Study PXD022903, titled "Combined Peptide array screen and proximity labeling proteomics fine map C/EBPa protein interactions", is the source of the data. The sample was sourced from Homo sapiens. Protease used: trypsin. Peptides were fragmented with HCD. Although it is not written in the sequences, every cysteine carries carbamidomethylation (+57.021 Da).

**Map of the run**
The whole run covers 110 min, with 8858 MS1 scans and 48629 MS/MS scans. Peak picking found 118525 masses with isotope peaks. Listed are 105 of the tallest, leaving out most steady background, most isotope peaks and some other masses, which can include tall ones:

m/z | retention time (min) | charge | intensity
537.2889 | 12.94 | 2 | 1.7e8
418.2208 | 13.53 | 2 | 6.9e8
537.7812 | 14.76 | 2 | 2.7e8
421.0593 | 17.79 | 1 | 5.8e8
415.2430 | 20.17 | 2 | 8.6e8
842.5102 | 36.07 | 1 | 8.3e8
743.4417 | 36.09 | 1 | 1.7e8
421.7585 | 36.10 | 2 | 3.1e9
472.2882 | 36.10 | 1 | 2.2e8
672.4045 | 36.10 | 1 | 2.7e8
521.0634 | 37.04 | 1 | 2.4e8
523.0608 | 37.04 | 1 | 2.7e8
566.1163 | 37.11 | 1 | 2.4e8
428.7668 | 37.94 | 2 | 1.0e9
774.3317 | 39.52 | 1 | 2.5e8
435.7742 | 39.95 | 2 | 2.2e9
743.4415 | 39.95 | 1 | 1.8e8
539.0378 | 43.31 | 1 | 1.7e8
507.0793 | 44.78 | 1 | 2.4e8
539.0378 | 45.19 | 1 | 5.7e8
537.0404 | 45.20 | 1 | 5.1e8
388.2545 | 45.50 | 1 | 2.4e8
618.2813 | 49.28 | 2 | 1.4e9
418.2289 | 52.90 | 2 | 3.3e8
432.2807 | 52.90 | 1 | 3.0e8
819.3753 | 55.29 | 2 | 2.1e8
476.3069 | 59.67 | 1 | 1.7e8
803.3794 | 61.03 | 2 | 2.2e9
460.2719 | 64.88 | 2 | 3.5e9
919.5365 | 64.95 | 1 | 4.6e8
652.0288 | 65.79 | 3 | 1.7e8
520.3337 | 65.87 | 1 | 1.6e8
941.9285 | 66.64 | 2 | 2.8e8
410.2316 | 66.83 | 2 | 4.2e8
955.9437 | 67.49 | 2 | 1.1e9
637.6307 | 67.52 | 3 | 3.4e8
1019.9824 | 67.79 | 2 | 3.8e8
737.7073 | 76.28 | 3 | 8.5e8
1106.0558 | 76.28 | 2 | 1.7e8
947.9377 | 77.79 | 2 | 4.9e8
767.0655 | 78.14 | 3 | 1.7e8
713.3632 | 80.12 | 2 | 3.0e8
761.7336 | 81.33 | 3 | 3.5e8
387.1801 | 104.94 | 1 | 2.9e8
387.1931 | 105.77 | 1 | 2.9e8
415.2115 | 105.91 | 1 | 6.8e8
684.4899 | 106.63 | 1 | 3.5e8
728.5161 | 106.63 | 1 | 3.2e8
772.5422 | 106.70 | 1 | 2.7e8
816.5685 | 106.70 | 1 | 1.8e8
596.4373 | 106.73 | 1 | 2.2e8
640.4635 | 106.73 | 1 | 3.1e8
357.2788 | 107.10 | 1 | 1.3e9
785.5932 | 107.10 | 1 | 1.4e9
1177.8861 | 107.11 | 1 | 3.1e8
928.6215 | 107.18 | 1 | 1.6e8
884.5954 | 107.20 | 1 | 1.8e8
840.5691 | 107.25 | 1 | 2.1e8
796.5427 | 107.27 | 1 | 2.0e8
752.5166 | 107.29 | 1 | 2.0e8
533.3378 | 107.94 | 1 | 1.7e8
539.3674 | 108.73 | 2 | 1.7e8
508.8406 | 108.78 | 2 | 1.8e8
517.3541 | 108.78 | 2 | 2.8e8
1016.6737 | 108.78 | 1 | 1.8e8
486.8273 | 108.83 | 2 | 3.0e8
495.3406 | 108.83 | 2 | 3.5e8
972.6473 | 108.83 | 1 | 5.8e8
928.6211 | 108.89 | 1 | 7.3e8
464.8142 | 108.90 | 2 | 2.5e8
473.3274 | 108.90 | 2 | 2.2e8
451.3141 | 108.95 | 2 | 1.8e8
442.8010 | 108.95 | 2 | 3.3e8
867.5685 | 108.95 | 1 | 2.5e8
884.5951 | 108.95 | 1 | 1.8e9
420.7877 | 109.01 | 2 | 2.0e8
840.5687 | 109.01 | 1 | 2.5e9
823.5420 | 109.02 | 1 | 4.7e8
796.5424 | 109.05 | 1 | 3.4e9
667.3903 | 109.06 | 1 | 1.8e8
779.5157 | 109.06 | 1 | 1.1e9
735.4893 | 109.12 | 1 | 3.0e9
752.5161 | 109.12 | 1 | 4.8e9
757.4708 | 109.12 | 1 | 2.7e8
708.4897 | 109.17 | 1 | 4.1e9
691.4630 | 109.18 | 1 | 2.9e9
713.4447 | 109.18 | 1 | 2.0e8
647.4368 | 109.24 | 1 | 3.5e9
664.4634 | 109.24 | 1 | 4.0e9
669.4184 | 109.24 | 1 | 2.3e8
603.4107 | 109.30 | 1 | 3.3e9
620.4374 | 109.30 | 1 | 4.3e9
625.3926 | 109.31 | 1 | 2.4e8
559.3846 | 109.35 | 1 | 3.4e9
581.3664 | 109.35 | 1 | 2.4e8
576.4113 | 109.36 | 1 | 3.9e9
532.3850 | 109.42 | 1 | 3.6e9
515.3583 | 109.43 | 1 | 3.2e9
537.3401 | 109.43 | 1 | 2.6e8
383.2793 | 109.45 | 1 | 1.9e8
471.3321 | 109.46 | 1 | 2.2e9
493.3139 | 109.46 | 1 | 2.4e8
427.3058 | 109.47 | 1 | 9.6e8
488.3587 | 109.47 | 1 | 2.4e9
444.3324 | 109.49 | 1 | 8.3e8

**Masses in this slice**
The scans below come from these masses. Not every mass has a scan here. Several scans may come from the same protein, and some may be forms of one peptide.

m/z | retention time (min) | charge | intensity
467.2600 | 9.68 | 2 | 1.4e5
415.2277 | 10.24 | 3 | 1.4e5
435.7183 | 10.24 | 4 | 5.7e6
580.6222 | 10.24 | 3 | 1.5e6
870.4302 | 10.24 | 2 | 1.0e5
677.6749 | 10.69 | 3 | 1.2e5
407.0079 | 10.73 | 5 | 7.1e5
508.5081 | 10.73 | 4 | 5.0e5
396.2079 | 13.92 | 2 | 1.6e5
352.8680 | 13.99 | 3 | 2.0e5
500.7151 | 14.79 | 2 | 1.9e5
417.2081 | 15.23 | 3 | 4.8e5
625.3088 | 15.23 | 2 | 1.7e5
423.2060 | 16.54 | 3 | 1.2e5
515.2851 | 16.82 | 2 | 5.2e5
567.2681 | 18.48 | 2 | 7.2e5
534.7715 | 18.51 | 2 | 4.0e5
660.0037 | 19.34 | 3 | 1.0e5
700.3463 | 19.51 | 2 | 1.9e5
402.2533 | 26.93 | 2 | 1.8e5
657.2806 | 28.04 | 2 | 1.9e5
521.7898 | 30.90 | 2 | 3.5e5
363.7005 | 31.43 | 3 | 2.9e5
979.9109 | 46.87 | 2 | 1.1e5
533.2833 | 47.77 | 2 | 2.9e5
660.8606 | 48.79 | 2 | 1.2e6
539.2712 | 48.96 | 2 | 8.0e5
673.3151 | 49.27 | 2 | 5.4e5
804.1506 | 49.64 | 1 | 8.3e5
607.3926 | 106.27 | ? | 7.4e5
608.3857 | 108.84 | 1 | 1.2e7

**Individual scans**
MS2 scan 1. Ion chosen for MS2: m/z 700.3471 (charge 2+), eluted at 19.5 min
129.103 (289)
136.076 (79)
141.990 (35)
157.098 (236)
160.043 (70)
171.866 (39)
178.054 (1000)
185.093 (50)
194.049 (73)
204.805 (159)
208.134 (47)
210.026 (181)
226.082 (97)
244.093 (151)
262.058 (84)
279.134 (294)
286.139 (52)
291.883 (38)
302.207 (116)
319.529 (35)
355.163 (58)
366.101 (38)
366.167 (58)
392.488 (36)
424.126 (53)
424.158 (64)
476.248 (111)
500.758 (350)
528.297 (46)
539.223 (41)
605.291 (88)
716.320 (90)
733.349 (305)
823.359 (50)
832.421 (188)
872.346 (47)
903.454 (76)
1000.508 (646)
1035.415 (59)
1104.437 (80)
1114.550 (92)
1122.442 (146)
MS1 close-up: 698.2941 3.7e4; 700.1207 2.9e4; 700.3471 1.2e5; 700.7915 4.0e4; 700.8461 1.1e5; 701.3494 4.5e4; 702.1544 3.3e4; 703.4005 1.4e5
Proposed peptide: GVENPAVQESNQK (confidence 99%)
Source protein: Serine/threonine-protein kinase greatwall (MASTL, Q96GX5)
Fragment annotation: y4 = 476.25, y5 = 605.29, y6 = 733.35, y7 = 832.42, y8 = 903.45, y9 = 1000.51, y9(2+) = 500.76, y10 = 1114.55, b2 = 157.10, b3 = 286.14, y6-17 = 716.32, a2 = 129.10, internal EN-18 = 226.08, internal EN = 244.09

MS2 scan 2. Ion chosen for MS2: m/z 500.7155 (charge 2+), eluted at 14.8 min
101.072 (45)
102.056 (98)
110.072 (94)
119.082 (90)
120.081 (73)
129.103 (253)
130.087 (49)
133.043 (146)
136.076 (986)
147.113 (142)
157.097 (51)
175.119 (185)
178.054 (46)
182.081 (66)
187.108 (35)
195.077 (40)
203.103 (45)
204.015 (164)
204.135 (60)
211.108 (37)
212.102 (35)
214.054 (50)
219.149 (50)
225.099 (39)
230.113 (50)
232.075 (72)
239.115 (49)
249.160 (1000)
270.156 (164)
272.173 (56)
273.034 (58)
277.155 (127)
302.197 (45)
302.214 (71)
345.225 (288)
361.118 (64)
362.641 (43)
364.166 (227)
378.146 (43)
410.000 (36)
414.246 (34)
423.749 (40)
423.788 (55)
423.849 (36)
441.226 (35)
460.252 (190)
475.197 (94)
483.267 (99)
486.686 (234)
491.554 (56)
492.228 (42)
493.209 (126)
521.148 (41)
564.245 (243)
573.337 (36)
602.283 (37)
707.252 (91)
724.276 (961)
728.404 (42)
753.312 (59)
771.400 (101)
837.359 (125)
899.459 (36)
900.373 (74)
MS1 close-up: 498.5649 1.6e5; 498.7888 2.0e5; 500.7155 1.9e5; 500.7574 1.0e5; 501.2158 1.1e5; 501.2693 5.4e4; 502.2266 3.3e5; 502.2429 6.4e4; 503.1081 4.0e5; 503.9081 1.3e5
Proposed peptide: YICAECGK (confidence 85%); YLCAECGK (confidence 15%)
Source protein: Zinc finger and SCAN domain-containing protein 21 (ZSCAN21, Q9Y5A6) (or a close relative)
Fragment annotation, taking the likeliest candidate: y1 = 147.11, y2 = 204.14, y3 = 364.17, y4 = 493.21, y5 = 564.25, y6 = 724.28, y6(2+) = 362.64, y7 = 837.36, b2 = 277.16, y1-18 = 129.10, y1-17 = 130.09, y2-17 = 187.11, y4-18 = 475.20, y6-17 = 707.25, a2 = 249.16, internal CA = 232.08, internal CAE = 361.12, internal CAEC = 521.15, E immonium = 102.06, C(cam) immonium = 133.04, Y immonium = 136.08

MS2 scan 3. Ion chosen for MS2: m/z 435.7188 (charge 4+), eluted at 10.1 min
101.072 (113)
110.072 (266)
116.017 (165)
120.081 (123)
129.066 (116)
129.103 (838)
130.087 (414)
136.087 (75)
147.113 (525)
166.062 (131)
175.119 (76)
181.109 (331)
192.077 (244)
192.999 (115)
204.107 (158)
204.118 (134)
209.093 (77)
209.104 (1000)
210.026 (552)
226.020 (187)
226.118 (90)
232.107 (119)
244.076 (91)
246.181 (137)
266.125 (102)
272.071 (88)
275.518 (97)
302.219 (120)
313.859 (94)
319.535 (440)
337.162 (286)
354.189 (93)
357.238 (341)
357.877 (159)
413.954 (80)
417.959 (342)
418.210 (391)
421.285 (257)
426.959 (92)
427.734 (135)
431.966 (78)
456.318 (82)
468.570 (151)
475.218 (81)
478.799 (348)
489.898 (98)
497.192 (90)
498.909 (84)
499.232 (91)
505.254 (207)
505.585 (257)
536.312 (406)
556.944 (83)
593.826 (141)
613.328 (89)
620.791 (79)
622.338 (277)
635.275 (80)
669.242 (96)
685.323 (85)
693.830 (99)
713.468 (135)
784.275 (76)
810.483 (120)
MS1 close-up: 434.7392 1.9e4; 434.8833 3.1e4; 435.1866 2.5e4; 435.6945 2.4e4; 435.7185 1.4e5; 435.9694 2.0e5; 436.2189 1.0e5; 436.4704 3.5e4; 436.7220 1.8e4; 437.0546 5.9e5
Proposed peptide: AHQCGDDDKTRPLVK (confidence 99%)
Source protein: Telomerase RNA component interacting RNase (TRIR, Q9BQ61)
Fragment annotation: y1 = 147.11, y2 = 246.18, y4 = 456.32, y6 = 713.47, y6(2+) = 357.24, y7(2+) = 421.29, y8(2+) = 478.80, y8(3+) = 319.54, y9(2+) = 536.31, y9(3+) = 357.88, y10(2+) = 593.83, y11(2+) = 622.34, y12(3+) = 468.57, y14(3+) = 556.94, y14(4+) = 417.96, b2 = 209.10, b3 = 337.16, b4 = 497.19, b6 = 669.24, b7 = 784.28, y1-18 = 129.10, y1-17 = 130.09, y11-18(2+) = 613.33, a2 = 181.11, internal HQ = 266.13, Q immonium = 101.07, H immonium = 110.07, y14(4+) 13C = 418.21

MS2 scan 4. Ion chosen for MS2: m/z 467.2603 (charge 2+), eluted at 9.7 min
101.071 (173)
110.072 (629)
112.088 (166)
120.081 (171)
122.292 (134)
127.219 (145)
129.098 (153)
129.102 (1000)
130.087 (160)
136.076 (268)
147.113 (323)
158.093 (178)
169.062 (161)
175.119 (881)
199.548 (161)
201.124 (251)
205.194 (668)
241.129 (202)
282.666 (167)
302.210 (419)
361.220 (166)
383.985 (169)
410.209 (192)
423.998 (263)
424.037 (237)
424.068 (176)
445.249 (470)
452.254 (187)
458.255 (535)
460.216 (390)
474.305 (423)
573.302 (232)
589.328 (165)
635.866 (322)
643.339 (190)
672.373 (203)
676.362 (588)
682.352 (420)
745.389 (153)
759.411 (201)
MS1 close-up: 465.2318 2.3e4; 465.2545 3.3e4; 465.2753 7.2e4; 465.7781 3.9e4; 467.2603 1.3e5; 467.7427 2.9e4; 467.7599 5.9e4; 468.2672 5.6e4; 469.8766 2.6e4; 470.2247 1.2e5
Proposed peptide: TRSDIVSR (confidence 99%)
Source protein: Protein disulfide-isomerase A6 (PDIA6, Q15084)
Fragment annotation: y1 = 175.12, y3 = 361.22, y4 = 474.31, y5 = 589.33, y6 = 676.36, b4 = 460.22, b5 = 573.30, b6 = 672.37, b7 = 759.41, y1-17 = 158.09, b2-17 = 241.13, precursor-18(2+) = 458.26, R-17 immonium = 112.09

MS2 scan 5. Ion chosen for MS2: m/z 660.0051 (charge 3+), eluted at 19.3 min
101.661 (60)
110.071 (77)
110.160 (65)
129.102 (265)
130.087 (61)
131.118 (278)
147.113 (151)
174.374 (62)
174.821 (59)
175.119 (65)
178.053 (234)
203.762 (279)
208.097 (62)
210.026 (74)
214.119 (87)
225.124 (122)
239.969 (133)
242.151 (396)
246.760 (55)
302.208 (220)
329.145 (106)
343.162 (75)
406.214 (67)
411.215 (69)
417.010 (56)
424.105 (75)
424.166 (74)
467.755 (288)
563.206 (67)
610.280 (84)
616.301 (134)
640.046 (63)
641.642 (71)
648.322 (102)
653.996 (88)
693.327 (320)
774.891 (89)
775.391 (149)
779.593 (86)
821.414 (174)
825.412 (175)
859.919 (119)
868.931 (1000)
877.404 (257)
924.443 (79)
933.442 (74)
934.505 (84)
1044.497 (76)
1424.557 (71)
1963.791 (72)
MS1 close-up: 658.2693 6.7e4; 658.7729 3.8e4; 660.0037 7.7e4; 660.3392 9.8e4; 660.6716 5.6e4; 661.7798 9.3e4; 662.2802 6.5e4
Proposed peptide: LQSTGNKAEDIKGTECVK (confidence 90%)
Source protein: Zinc finger RNA-binding protein (ZFR, Q96KR1)
Fragment annotation: y1 = 147.11, y3 = 406.21, y6 = 693.33, y7 = 821.41, y7(2+) = 411.22, y8 = 934.51, y8(2+) = 467.76, y14(2+) = 774.89, y15(2+) = 825.41, y16(2+) = 868.93, b2 = 242.15, b10 = 1044.50, y1-18 = 129.10, y1-17 = 130.09, y11-18(2+) = 616.30, y16-18(2+) = 859.92, y17-17(2+) = 924.44, b2-17 = 225.12, precursor-18(3+) = 654.00, y14(2+) 13C = 775.39

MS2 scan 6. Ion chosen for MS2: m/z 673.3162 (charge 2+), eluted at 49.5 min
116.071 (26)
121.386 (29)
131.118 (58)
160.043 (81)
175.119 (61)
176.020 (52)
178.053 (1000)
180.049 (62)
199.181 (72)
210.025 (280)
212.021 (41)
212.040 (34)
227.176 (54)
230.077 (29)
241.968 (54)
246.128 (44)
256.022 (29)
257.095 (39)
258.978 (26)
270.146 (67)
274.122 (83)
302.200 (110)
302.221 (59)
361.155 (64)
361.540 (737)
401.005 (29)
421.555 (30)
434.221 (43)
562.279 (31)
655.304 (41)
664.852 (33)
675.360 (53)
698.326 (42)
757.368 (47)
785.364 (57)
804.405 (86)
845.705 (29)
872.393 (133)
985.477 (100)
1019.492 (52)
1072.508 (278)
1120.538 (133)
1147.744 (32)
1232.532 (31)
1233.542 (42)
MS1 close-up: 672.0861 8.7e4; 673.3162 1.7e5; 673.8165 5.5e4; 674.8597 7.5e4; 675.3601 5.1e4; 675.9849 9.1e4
Proposed peptide: ICSLSSSLYCR (confidence 99%)
Source protein: Schlafen family member 13 (SLFN13, Q68D06)
Fragment annotation: y1 = 175.12, y5 = 698.33, y6 = 785.36, y7 = 872.39, y8 = 985.48, y9 = 1072.51, y10 = 1232.53, b2 = 274.12, b3 = 361.16, a2 = 246.13, y10 13C = 1233.54

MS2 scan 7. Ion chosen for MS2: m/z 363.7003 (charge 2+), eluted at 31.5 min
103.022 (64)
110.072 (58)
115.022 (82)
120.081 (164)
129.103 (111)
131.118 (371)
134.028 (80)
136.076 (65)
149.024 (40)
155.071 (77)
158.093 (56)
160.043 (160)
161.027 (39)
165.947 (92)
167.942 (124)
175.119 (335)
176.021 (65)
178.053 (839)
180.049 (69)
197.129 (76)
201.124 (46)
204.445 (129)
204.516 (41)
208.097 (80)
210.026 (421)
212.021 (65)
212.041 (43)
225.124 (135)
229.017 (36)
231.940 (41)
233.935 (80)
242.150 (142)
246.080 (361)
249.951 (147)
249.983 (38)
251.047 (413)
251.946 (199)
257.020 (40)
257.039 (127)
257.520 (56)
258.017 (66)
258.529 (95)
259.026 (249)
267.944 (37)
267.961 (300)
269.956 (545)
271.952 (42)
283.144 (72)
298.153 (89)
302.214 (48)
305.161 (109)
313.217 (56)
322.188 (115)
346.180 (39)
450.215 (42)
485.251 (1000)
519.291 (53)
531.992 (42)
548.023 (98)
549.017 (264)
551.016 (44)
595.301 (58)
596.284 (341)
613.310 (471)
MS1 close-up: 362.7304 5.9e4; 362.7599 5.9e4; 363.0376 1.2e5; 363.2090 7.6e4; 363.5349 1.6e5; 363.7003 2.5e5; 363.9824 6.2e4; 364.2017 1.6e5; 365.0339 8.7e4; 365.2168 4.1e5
Proposed peptide: no confident match

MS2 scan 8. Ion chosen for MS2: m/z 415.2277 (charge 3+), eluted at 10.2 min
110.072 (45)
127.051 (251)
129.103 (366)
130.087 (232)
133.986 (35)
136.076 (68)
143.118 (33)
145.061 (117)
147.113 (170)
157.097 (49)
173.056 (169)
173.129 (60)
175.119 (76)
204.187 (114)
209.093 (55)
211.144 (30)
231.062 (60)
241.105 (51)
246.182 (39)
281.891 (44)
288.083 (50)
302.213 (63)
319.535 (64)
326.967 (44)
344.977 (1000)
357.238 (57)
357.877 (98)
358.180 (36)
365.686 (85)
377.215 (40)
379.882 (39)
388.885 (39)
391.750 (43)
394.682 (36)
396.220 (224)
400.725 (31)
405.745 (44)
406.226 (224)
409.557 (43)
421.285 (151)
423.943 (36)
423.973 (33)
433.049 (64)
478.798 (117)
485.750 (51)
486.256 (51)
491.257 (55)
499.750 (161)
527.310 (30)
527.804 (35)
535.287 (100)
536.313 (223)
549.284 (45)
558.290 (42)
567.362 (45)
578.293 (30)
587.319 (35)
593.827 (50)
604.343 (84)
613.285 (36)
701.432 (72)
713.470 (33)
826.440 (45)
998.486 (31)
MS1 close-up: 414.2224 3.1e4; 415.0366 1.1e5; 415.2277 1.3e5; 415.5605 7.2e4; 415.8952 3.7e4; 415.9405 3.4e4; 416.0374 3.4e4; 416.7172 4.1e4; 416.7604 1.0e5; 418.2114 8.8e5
Relative to scan 3, the neutral mass is about 496.18 Da lighter. The two peak together, so the shorter may have broken off the longer in the ion source. Shared peaks include scan 3's y6, y6(2+), y7(2+), y8(2+), y8(3+), y9(2+), y9(3+) and y10(2+). Shifted by that mass: scan 3's b6 to 173.06 (b2 here), b7 to 288.08 (b3 here).
Proposed peptide: GDDDKTRPLVK (confidence 99%)
Source protein: Telomerase RNA component interacting RNase (TRIR, Q9BQ61)
Fragment annotation: y1 = 147.11, y2 = 246.18, y6 = 713.47, y6(2+) = 357.24, y7(2+) = 421.29, y8(2+) = 478.80, y8(3+) = 319.54, y9(2+) = 536.31, y9(3+) = 357.88, y10(2+) = 593.83, y10(3+) = 396.22, b2 = 173.06, b3 = 288.08, b7(2+) = 394.68, b9 = 998.49, b9(2+) = 499.75, b10(2+) = 549.28, y1-18 = 129.10, y1-17 = 130.09, y9-18(2+) = 527.31, y9-17(2+) = 527.80, a2 = 145.06

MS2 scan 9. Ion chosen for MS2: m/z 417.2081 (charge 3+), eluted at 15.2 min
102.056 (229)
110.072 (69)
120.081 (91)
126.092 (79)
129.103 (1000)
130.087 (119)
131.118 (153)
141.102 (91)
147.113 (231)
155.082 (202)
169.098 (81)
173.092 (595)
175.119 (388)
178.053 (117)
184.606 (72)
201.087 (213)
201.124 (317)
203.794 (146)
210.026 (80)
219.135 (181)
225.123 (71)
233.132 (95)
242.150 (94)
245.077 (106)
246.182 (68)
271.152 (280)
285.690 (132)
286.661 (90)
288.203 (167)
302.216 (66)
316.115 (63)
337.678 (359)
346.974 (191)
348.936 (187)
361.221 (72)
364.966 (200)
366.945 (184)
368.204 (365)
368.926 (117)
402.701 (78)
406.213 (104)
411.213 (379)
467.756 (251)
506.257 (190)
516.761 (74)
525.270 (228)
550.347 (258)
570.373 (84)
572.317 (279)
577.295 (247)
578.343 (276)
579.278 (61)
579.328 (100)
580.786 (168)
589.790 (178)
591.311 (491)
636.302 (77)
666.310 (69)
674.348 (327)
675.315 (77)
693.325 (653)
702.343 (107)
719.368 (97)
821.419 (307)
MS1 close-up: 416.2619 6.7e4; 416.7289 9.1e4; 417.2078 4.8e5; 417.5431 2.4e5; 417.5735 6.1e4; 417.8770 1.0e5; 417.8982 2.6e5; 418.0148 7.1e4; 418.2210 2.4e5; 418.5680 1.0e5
Relative to scan 5, this peptide measures about 728.39 Da lighter. The peaks in common include that scan's y1, y3, y6, y7, y7(2+) and y8(2+). Moved by the same mass: scan 5's b10 to 316.12 (b3 here).
Proposed peptide: AEDIKGTECVK (confidence 99%)
Source protein: Zinc finger RNA-binding protein (ZFR, Q96KR1)
Fragment annotation: y1 = 147.11, y2 = 246.18, y3 = 406.21, y5 = 636.30, y6 = 693.33, y7 = 821.42, y7(2+) = 411.21, y8(2+) = 467.76, y9(2+) = 525.27, y10(2+) = 589.79, b2 = 201.09, b3 = 316.12, y1-18 = 129.10, y1-17 = 130.09, y6-18 = 675.32, y7-17(2+) = 402.70, y9-17(2+) = 516.76, y10-18(2+) = 580.79, a2 = 173.09, E immonium = 102.06
Further peaks fit a co-eluting peptide: NRPPLPAGTNSK, 3+, precursor 417.90. Ions: b2 = 271.15, b3 = 368.20, y5 = 506.26, y6 = 577.30, b5 = 578.34, y7 = 674.35

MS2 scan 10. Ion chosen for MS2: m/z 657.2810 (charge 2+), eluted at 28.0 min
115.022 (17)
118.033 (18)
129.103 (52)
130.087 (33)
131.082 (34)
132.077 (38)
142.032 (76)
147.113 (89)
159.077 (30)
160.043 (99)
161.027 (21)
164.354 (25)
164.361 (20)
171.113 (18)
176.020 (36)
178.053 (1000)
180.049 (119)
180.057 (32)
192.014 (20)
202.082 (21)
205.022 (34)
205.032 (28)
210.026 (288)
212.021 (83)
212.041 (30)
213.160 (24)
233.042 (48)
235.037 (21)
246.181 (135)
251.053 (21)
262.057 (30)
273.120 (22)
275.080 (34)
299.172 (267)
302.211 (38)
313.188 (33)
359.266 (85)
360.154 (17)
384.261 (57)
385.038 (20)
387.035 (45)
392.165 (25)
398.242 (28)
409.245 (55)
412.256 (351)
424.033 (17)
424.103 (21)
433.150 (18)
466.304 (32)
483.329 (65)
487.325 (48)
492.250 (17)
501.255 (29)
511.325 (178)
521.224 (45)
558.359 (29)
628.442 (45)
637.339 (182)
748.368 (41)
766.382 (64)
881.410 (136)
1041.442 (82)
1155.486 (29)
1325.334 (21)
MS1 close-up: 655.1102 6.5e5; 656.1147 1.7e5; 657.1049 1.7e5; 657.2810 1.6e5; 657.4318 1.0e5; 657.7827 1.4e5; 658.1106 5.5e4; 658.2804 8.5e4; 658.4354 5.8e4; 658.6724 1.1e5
Proposed peptide: ASNCDEPMYVK (confidence 99%)
Source protein: Small ribosomal subunit protein eS12 (RPS12, P25398)
Fragment annotation: y1 = 147.11, y2 = 246.18, y3 = 409.25, y5 = 637.34, y6 = 766.38, y7 = 881.41, y8 = 1041.44, y8(2+) = 521.22, y9 = 1155.49, b2 = 159.08, b3 = 273.12, b4 = 433.15, y1-18 = 129.10, y1-17 = 130.09, y6-18 = 748.37, a2 = 131.08, internal PMY = 392.17

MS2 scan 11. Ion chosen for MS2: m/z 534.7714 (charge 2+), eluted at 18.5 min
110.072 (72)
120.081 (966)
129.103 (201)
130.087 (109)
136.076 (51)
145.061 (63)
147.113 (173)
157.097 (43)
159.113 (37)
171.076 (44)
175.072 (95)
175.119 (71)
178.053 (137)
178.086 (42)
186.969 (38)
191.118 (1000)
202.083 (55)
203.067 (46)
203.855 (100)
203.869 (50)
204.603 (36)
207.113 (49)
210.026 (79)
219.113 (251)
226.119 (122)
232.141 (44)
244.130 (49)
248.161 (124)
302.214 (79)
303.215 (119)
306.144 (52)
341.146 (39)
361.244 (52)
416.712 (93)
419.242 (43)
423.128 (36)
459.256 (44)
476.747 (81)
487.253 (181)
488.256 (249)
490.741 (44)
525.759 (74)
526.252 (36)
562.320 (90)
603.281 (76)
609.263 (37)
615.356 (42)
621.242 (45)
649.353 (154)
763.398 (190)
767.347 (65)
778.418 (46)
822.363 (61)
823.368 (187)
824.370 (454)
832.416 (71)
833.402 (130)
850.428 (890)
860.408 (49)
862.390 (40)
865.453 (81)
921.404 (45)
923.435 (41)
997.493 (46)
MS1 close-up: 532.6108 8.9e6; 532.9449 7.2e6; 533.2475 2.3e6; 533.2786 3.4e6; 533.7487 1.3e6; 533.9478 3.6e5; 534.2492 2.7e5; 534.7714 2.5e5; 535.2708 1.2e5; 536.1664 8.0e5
Proposed peptide: AFSNSSNLTK (confidence 99%)
Source protein: Zinc finger and SCAN domain-containing protein 21 (ZSCAN21, Q9Y5A6)
Fragment annotation: y1 = 147.11, y2 = 248.16, y3 = 361.24, y5 = 562.32, y6 = 649.35, y7 = 763.40, y8 = 850.43, y9 = 997.49, b2 = 219.11, b3 = 306.14, y1-18 = 129.10, y1-17 = 130.09, y8-18 = 832.42, y8-17 = 833.40, y8-18(2+) = 416.71, y9-17(2+) = 490.74, a2 = 191.12, precursor-18(2+) = 525.76, precursor-17(2+) = 526.25, internal SS = 175.07, internal SN = 202.08, F immonium = 120.08

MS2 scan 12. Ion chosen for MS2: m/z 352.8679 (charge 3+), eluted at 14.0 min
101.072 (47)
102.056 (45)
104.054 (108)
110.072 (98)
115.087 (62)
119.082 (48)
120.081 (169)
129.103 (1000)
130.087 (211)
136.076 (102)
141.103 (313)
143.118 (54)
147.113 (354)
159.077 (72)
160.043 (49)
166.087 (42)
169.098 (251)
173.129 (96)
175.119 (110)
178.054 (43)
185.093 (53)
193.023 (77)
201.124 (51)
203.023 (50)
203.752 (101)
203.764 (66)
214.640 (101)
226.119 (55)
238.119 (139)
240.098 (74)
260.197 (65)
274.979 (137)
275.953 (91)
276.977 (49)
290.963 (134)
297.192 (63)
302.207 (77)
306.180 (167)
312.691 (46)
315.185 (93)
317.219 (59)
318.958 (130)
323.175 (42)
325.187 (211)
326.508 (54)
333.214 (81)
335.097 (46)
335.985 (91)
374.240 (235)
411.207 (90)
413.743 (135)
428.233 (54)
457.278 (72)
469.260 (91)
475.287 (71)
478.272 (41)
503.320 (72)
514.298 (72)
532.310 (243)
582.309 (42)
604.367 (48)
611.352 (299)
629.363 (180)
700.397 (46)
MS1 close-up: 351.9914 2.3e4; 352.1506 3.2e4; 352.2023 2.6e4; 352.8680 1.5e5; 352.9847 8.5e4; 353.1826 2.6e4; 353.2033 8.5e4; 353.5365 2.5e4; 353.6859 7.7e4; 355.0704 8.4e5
Proposed peptide: MKPAPGTGGLK (confidence 99%)
Source protein: Leukocyte receptor cluster member 8 (LENG8, Q96PV6)
Fragment annotation: y1 = 147.11, y2 = 260.20, y3 = 317.22, y4 = 374.24, y5 = 475.29, y6 = 532.31, y7 = 629.36, y7(2+) = 315.19, y8 = 700.40, b4 = 428.23, b6 = 582.31, y1-18 = 129.10, y1-17 = 130.09, y5-18 = 457.28, y6-18 = 514.30, y7-18 = 611.35, y7-18(2+) = 306.18, b4-17 = 411.21, internal APG = 226.12, internal KPA = 297.19, M immonium = 104.05

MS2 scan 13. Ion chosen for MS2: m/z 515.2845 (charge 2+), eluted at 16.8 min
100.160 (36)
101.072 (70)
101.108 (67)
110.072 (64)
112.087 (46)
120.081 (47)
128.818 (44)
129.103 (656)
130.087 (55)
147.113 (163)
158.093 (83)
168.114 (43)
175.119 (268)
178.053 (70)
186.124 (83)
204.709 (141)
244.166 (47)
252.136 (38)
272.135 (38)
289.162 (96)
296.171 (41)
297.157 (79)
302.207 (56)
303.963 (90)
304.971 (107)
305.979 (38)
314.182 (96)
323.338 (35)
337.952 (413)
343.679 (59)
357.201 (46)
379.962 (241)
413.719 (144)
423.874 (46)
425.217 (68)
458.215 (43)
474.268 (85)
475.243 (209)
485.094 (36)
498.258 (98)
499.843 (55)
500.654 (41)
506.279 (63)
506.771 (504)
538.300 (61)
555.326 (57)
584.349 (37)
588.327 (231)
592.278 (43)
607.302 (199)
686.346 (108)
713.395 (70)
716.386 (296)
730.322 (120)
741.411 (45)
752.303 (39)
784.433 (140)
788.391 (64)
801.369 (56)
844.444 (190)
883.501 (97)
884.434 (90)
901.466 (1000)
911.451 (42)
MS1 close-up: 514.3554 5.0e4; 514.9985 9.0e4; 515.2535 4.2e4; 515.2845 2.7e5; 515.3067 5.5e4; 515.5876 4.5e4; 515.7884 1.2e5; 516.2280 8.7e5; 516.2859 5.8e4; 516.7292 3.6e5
Proposed peptide: KGQQLWNR (confidence 99%)
Source protein: Leukocyte receptor cluster member 8 (LENG8, Q96PV6)
Fragment annotation: y1 = 175.12, y2 = 289.16, y3 = 475.24, y4 = 588.33, y5 = 716.39, y6 = 844.44, y7 = 901.47, b2 = 186.12, b3 = 314.18, b5 = 555.33, b6 = 741.41, y1-17 = 158.09, y2-17 = 272.14, y3-17 = 458.22, y7-17 = 884.43, b2-18 = 168.11, b3-18 = 296.17, b3-17 = 297.16, b4-17 = 425.22, b5-17 = 538.30, a1 = 101.11, precursor-18(2+) = 506.28, precursor-17(2+) = 506.77, Q immonium = 101.07, R-17 immonium = 112.09

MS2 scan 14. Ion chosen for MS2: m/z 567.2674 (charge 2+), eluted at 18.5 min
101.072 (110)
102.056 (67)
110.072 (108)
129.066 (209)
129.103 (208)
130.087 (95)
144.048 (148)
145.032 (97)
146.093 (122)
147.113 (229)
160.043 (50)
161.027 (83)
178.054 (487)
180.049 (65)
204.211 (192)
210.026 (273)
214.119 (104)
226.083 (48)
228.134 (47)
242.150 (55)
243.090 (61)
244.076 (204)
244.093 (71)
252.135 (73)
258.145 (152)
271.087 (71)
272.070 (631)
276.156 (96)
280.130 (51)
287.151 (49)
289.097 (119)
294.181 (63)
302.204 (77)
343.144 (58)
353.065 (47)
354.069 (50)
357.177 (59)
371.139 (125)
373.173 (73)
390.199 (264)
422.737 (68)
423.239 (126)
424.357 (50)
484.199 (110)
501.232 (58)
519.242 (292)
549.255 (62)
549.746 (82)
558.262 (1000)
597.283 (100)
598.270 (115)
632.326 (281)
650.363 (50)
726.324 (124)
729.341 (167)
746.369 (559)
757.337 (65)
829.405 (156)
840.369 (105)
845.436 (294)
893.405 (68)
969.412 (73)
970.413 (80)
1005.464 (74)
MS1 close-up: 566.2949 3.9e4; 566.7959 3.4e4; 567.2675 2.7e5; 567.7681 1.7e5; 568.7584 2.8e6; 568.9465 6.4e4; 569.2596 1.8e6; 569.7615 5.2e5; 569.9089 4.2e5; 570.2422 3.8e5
Proposed peptide: QCVNLENEK (confidence 99%)
Source protein: Zinc finger and SCAN domain-containing protein 21 (ZSCAN21, Q9Y5A6)
Fragment annotation: y1 = 147.11, y2 = 276.16, y3 = 390.20, y4 = 519.24, y5 = 632.33, y6 = 746.37, y7 = 845.44, y8 = 1005.46, b2 = 289.10, y1-18 = 129.10, y1-17 = 130.09, y2-18 = 258.15, y3-17 = 373.17, y4-18 = 501.23, y6-17 = 729.34, b2-18 = 271.09, b2-17 = 272.07, b3-17 = 371.14, b4-18 = 484.20, b5-18 = 597.28, b5-17 = 598.27, b6-18 = 726.32, b7-18 = 840.37, b8-18 = 969.41, a1 = 101.07, precursor-18(2+) = 558.26, internal VN = 214.12, internal EN-18 = 226.08, internal NL = 228.13, internal EN = 244.09, internal NLE = 357.18, E immonium = 102.06, b8-18 13C = 970.41

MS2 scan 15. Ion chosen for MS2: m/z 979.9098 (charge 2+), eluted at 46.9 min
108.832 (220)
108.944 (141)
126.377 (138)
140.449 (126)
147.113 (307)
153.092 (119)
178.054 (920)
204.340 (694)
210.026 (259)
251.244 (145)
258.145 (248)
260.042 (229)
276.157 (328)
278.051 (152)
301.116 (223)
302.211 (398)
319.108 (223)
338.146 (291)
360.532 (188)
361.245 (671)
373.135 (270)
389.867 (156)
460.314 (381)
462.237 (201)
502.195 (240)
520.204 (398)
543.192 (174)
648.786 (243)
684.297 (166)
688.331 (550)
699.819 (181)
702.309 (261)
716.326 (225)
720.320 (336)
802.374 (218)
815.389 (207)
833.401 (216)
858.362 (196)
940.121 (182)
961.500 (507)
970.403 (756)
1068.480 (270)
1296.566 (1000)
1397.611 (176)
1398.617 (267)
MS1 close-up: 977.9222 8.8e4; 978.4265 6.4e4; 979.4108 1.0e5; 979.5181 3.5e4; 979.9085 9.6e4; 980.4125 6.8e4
Proposed peptide: ENGMETPMHENPEWEK picked at isotope +1 (confidence 99%)
Source protein: Leukocyte receptor cluster member 8 (LENG8, Q96PV6)
Fragment annotation: y1 = 147.11, y2 = 276.16, y3 = 462.24, y5 = 688.33, y6 = 802.37, y8 = 1068.48, y10 = 1296.57, y10(2+) = 648.79, y11 = 1397.61, b3 = 301.12, y2-18 = 258.15, b5-18 = 543.19, precursor-18(2+) = 970.40, y11 13C = 1398.62

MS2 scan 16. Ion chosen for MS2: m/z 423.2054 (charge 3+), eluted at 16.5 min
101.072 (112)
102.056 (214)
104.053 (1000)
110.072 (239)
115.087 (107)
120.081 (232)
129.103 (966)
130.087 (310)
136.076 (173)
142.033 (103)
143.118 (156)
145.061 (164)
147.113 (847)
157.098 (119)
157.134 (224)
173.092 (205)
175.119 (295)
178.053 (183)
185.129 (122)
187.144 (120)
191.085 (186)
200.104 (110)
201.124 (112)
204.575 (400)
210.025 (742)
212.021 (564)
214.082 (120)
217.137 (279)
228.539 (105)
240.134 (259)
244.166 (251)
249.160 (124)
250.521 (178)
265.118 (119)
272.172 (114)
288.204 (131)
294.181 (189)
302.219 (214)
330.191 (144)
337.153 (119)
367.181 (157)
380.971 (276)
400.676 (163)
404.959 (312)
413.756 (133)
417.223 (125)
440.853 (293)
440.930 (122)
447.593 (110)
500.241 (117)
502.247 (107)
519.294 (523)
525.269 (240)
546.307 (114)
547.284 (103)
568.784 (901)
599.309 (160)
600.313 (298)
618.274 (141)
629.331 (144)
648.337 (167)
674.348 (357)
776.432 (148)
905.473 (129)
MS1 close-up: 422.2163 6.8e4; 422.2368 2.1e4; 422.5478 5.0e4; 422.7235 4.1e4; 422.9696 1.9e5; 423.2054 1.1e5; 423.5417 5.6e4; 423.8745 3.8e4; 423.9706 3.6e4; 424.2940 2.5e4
Proposed peptide: MSGSEKEPQFK (confidence 99%)
Source protein: Vacuolar fusion protein CCZ1 homolog (CCZ1, P86791)
Fragment annotation: y1 = 147.11, y2 = 294.18, y4 = 519.29, y5 = 648.34, y6 = 776.43, y7 = 905.47, y9(2+) = 525.27, y10(2+) = 568.78, y1-18 = 129.10, y1-17 = 130.09, a2 = 191.09, Q immonium = 101.07, E immonium = 102.06, M immonium = 104.05, F immonium = 120.08

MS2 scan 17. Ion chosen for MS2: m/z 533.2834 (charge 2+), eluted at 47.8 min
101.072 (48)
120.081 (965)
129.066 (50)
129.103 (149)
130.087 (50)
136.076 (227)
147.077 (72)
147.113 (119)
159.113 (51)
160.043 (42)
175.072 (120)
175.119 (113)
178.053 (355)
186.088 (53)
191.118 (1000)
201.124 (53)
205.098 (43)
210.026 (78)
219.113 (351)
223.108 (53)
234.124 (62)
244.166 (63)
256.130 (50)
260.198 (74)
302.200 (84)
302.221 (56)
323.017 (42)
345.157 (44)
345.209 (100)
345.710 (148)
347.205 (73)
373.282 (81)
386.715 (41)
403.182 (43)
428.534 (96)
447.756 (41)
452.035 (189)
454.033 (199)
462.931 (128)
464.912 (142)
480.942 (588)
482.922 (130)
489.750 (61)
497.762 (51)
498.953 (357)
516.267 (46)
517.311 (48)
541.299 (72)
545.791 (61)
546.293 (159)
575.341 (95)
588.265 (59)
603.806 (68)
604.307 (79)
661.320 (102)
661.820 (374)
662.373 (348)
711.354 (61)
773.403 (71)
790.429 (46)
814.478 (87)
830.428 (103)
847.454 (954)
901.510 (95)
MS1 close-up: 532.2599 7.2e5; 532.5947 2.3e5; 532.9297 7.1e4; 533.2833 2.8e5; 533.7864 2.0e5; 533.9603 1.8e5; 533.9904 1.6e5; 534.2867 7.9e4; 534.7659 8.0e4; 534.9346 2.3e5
Proposed peptide: AFGQSSDLLK (confidence 99%)
Source protein: Zinc finger and SCAN domain-containing protein 21 (ZSCAN21, Q9Y5A6)
Fragment annotation: y1 = 147.11, y2 = 260.20, y3 = 373.28, y5 = 575.34, y6 = 662.37, y7 = 790.43, y8 = 847.45, y9(2+) = 497.76, b2 = 219.11, y1-18 = 129.10, y1-17 = 130.09, y7-17 = 773.40, y7-18(2+) = 386.72, y8-17 = 830.43, a2 = 191.12, internal SS-28 = 147.08, internal SS = 175.07, internal GQ = 186.09, internal FG = 205.10, internal SSDL = 403.18, Q immonium = 101.07, F immonium = 120.08

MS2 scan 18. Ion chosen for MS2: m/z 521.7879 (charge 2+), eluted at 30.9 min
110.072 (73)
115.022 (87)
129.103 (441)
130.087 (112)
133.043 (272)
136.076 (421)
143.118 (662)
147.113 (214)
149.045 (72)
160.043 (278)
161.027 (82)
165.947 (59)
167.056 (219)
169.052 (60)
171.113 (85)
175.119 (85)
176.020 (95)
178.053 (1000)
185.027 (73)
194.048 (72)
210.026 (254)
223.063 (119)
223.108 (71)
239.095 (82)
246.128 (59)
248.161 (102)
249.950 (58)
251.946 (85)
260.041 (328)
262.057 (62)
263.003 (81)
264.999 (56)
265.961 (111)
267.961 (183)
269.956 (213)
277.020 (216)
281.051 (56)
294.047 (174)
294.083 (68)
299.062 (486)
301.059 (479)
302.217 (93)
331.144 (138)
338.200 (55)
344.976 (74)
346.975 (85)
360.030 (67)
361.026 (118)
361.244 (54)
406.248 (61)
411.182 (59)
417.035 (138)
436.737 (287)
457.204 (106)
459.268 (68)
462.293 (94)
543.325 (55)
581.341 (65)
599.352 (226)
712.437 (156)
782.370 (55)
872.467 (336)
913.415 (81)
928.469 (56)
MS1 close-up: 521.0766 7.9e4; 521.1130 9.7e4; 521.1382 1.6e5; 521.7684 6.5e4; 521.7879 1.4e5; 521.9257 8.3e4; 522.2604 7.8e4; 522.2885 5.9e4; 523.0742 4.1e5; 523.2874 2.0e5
Proposed peptide: GICIHTLTK (confidence 99%)
Source protein: F-box-like/WD repeat-containing protein TBL1XR1 (TBL1XR1, Q9BZK7)
Fragment annotation: y1 = 147.11, y2 = 248.16, y3 = 361.24, y4 = 462.29, y5 = 599.35, y6 = 712.44, y7 = 872.47, y7(2+) = 436.74, b2 = 171.11, b3 = 331.14, y1-18 = 129.10, y1-17 = 130.09, y5-18 = 581.34, a2 = 143.12, internal CIH = 411.18, H immonium = 110.07, C(cam) immonium = 133.04

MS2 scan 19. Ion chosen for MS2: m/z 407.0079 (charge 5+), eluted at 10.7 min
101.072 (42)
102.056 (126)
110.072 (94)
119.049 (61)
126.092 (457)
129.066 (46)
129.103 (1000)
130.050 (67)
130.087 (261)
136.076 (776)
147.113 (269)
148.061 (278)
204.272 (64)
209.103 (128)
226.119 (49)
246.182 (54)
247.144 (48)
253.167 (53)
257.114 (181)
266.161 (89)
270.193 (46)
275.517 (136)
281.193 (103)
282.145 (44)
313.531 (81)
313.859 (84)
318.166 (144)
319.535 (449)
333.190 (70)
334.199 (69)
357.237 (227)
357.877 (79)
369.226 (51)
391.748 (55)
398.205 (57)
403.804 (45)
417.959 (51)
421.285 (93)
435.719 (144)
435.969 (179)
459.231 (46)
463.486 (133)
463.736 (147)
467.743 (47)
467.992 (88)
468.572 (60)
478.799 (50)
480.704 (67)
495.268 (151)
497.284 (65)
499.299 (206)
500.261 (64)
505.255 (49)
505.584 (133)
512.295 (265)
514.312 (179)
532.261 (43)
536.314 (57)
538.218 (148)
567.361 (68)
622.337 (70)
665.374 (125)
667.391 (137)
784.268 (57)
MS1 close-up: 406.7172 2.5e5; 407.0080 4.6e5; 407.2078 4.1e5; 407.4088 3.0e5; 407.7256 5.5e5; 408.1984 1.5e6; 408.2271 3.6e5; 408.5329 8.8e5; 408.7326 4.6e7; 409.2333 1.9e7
Against scan 3, this peptide measures about 291.16 Da heavier. Recurring here: that scan's y6(2+), y7(2+), y8(2+), y8(3+), y9(2+), y9(3+), y11(2+) and y12(3+). Shifted by that mass: that scan's b2 to 500.26 (b4 here).
Proposed peptide: YKAHQCGDDDKTRPLVK (confidence 99%)
Source protein: Telomerase RNA component interacting RNase (TRIR, Q9BQ61)
Fragment annotation: y1 = 147.11, y2 = 246.18, y6(2+) = 357.24, y7(2+) = 421.29, y7(3+) = 281.19, y8(2+) = 478.80, y8(3+) = 319.54, y9(2+) = 536.31, y9(3+) = 357.88, y11(2+) = 622.34, y12(3+) = 468.57, b4 = 500.26, b8(2+) = 480.70, b9(2+) = 538.22, y1-18 = 129.10, y1-17 = 130.09, Q immonium = 101.07, H immonium = 110.07, Y immonium = 136.08

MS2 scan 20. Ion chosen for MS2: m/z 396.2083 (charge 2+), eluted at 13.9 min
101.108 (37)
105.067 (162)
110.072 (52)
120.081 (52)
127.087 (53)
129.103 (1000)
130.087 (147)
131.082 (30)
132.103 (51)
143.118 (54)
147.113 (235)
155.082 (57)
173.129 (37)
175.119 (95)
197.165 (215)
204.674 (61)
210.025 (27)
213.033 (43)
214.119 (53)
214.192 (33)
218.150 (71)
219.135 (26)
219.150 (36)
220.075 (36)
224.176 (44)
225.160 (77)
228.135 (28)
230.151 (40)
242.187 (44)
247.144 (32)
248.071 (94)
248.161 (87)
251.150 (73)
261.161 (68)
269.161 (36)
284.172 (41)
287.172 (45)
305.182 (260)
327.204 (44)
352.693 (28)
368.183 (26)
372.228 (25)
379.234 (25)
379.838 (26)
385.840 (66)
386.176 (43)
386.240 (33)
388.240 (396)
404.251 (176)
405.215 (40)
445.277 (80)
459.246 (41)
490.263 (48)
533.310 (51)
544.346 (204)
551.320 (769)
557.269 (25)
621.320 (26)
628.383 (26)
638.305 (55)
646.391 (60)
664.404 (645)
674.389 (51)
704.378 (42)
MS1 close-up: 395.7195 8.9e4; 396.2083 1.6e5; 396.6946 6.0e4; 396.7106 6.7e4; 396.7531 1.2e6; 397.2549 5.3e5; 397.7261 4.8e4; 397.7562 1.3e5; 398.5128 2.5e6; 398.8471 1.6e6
Proposed peptide: SCVNLAK (confidence 90%)
Source protein: Serine/threonine-protein kinase greatwall (MASTL, Q96GX5)
Fragment annotation: y1 = 147.11, y2 = 218.15, y4 = 445.28, y5 = 544.35, y6 = 704.38, y6(2+) = 352.69, b2 = 248.07, y1-18 = 129.10, y1-17 = 130.09, a2 = 220.08, K immonium = 101.11
Further peaks fit a co-eluting peptide: KIFVGTK, 2+, precursor 396.75. Ions: b2 = 242.19, y2 = 248.16, y3 = 305.18, y4 = 404.25, y5 = 551.32, b6 = 646.39, y6 = 664.40

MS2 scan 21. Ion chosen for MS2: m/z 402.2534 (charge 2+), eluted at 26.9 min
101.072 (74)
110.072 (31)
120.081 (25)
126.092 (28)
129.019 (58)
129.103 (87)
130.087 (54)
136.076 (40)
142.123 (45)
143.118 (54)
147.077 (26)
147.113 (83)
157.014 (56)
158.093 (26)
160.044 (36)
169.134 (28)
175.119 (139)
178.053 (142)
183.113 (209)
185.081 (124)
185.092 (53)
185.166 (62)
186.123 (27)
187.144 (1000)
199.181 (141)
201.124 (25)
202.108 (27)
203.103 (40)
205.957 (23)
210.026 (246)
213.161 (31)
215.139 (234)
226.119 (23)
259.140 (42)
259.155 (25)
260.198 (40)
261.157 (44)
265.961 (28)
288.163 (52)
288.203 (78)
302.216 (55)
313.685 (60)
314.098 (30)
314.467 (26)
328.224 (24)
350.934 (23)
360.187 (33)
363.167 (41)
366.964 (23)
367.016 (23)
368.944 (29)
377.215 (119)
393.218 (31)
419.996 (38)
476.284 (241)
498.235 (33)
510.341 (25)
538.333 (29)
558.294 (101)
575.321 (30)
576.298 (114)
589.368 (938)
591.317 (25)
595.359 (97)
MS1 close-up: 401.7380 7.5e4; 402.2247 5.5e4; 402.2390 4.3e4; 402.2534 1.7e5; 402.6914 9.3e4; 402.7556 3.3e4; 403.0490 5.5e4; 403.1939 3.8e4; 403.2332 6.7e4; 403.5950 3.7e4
Proposed peptide: TIIVTTR (confidence 85%)
Source protein: UDP-N-acetylglucosamine--peptide N-acetylglucosaminyltransferase 110 kDa subunit (OGT, O15294)
Fragment annotation: y1 = 175.12, y3 = 377.22, y4 = 476.28, y5 = 589.37, b2 = 215.14, b3 = 328.22, y1-17 = 158.09, y2-17 = 259.14, y3-17 = 360.19, a2 = 187.14, internal VT-18 = 183.11, internal TT-18 = 185.09, internal IV-28 = 185.17, internal VT = 201.12, internal TT = 203.10, internal IV = 213.16

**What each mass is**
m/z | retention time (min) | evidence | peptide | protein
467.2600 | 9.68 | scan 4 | TRSDIVSR | PDIA6
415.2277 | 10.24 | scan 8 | GDDDKTRPLVK | TRIR
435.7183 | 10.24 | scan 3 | AHQCGDDDKTRPLVK | TRIR
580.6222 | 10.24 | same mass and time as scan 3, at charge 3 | AHQCGDDDKTRPLVK | TRIR
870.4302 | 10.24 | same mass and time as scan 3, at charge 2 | AHQCGDDDKTRPLVK | TRIR
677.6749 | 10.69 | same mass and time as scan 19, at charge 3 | YKAHQCGDDDKTRPLVK | TRIR
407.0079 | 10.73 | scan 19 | YKAHQCGDDDKTRPLVK | TRIR
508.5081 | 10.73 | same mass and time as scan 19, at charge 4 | YKAHQCGDDDKTRPLVK | TRIR
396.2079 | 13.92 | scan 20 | SCVNLAK | MASTL
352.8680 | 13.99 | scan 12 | MKPAPGTGGLK | LENG8
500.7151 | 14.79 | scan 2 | YICAECGK | ZSCAN21 (or a close relative)
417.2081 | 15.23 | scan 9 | AEDIKGTECVK | ZFR
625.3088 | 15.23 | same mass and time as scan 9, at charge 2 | AEDIKGTECVK | ZFR
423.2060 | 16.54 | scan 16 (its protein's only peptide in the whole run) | MSGSEKEPQFK | CCZ1 (rests on one peptide)
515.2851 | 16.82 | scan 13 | KGQQLWNR | LENG8
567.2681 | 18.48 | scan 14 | QCVNLENEK | ZSCAN21
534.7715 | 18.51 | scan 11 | AFSNSSNLTK | ZSCAN21
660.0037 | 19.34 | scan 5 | LQSTGNKAEDIKGTECVK | ZFR
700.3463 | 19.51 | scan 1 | GVENPAVQESNQK | MASTL
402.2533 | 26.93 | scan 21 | TIIVTTR | OGT
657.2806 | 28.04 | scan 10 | ASNCDEPMYVK | RPS12
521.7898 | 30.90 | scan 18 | GICIHTLTK | TBL1XR1
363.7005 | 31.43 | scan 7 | unlabelled | -
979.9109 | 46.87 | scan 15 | ENGMETPMHENPEWEK picked at isotope +1 | LENG8
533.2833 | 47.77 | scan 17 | AFGQSSDLLK | ZSCAN21
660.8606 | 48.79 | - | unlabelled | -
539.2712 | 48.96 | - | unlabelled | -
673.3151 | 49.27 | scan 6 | ICSLSSSLYCR | SLFN13
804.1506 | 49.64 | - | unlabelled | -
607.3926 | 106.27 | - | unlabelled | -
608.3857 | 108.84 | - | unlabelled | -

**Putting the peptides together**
- Scans 1 and 20: 2 peptides of Serine/threonine-protein kinase greatwall (MASTL, Q96GX5). These scans cover residues 384-390 and 622-634 of its 879 residues.
- Scans 2, 11, 14 and 17: 4 peptides of Zinc finger and SCAN domain-containing protein 21 (ZSCAN21, Q9Y5A6). These scans cover residues 240-248, 277-294 and 340-349 of its 473 residues. 1 of the peptides could also come from a close relative.
- Scans 3, 8 and 19: 3 peptides of Telomerase RNA component interacting RNase (TRIR, Q9BQ61). These scans cover residues 160-176 of its 176 residues.
- Scans 5 and 9: 2 peptides of Zinc finger RNA-binding protein (ZFR, Q96KR1). These scans cover residues 510-527 of its 1074 residues.
- Scans 12, 13 and 15: 3 peptides of Leukocyte receptor cluster member 8 (LENG8, Q96PV6). These scans cover residues 26-41 and 217-235 of its 800 residues.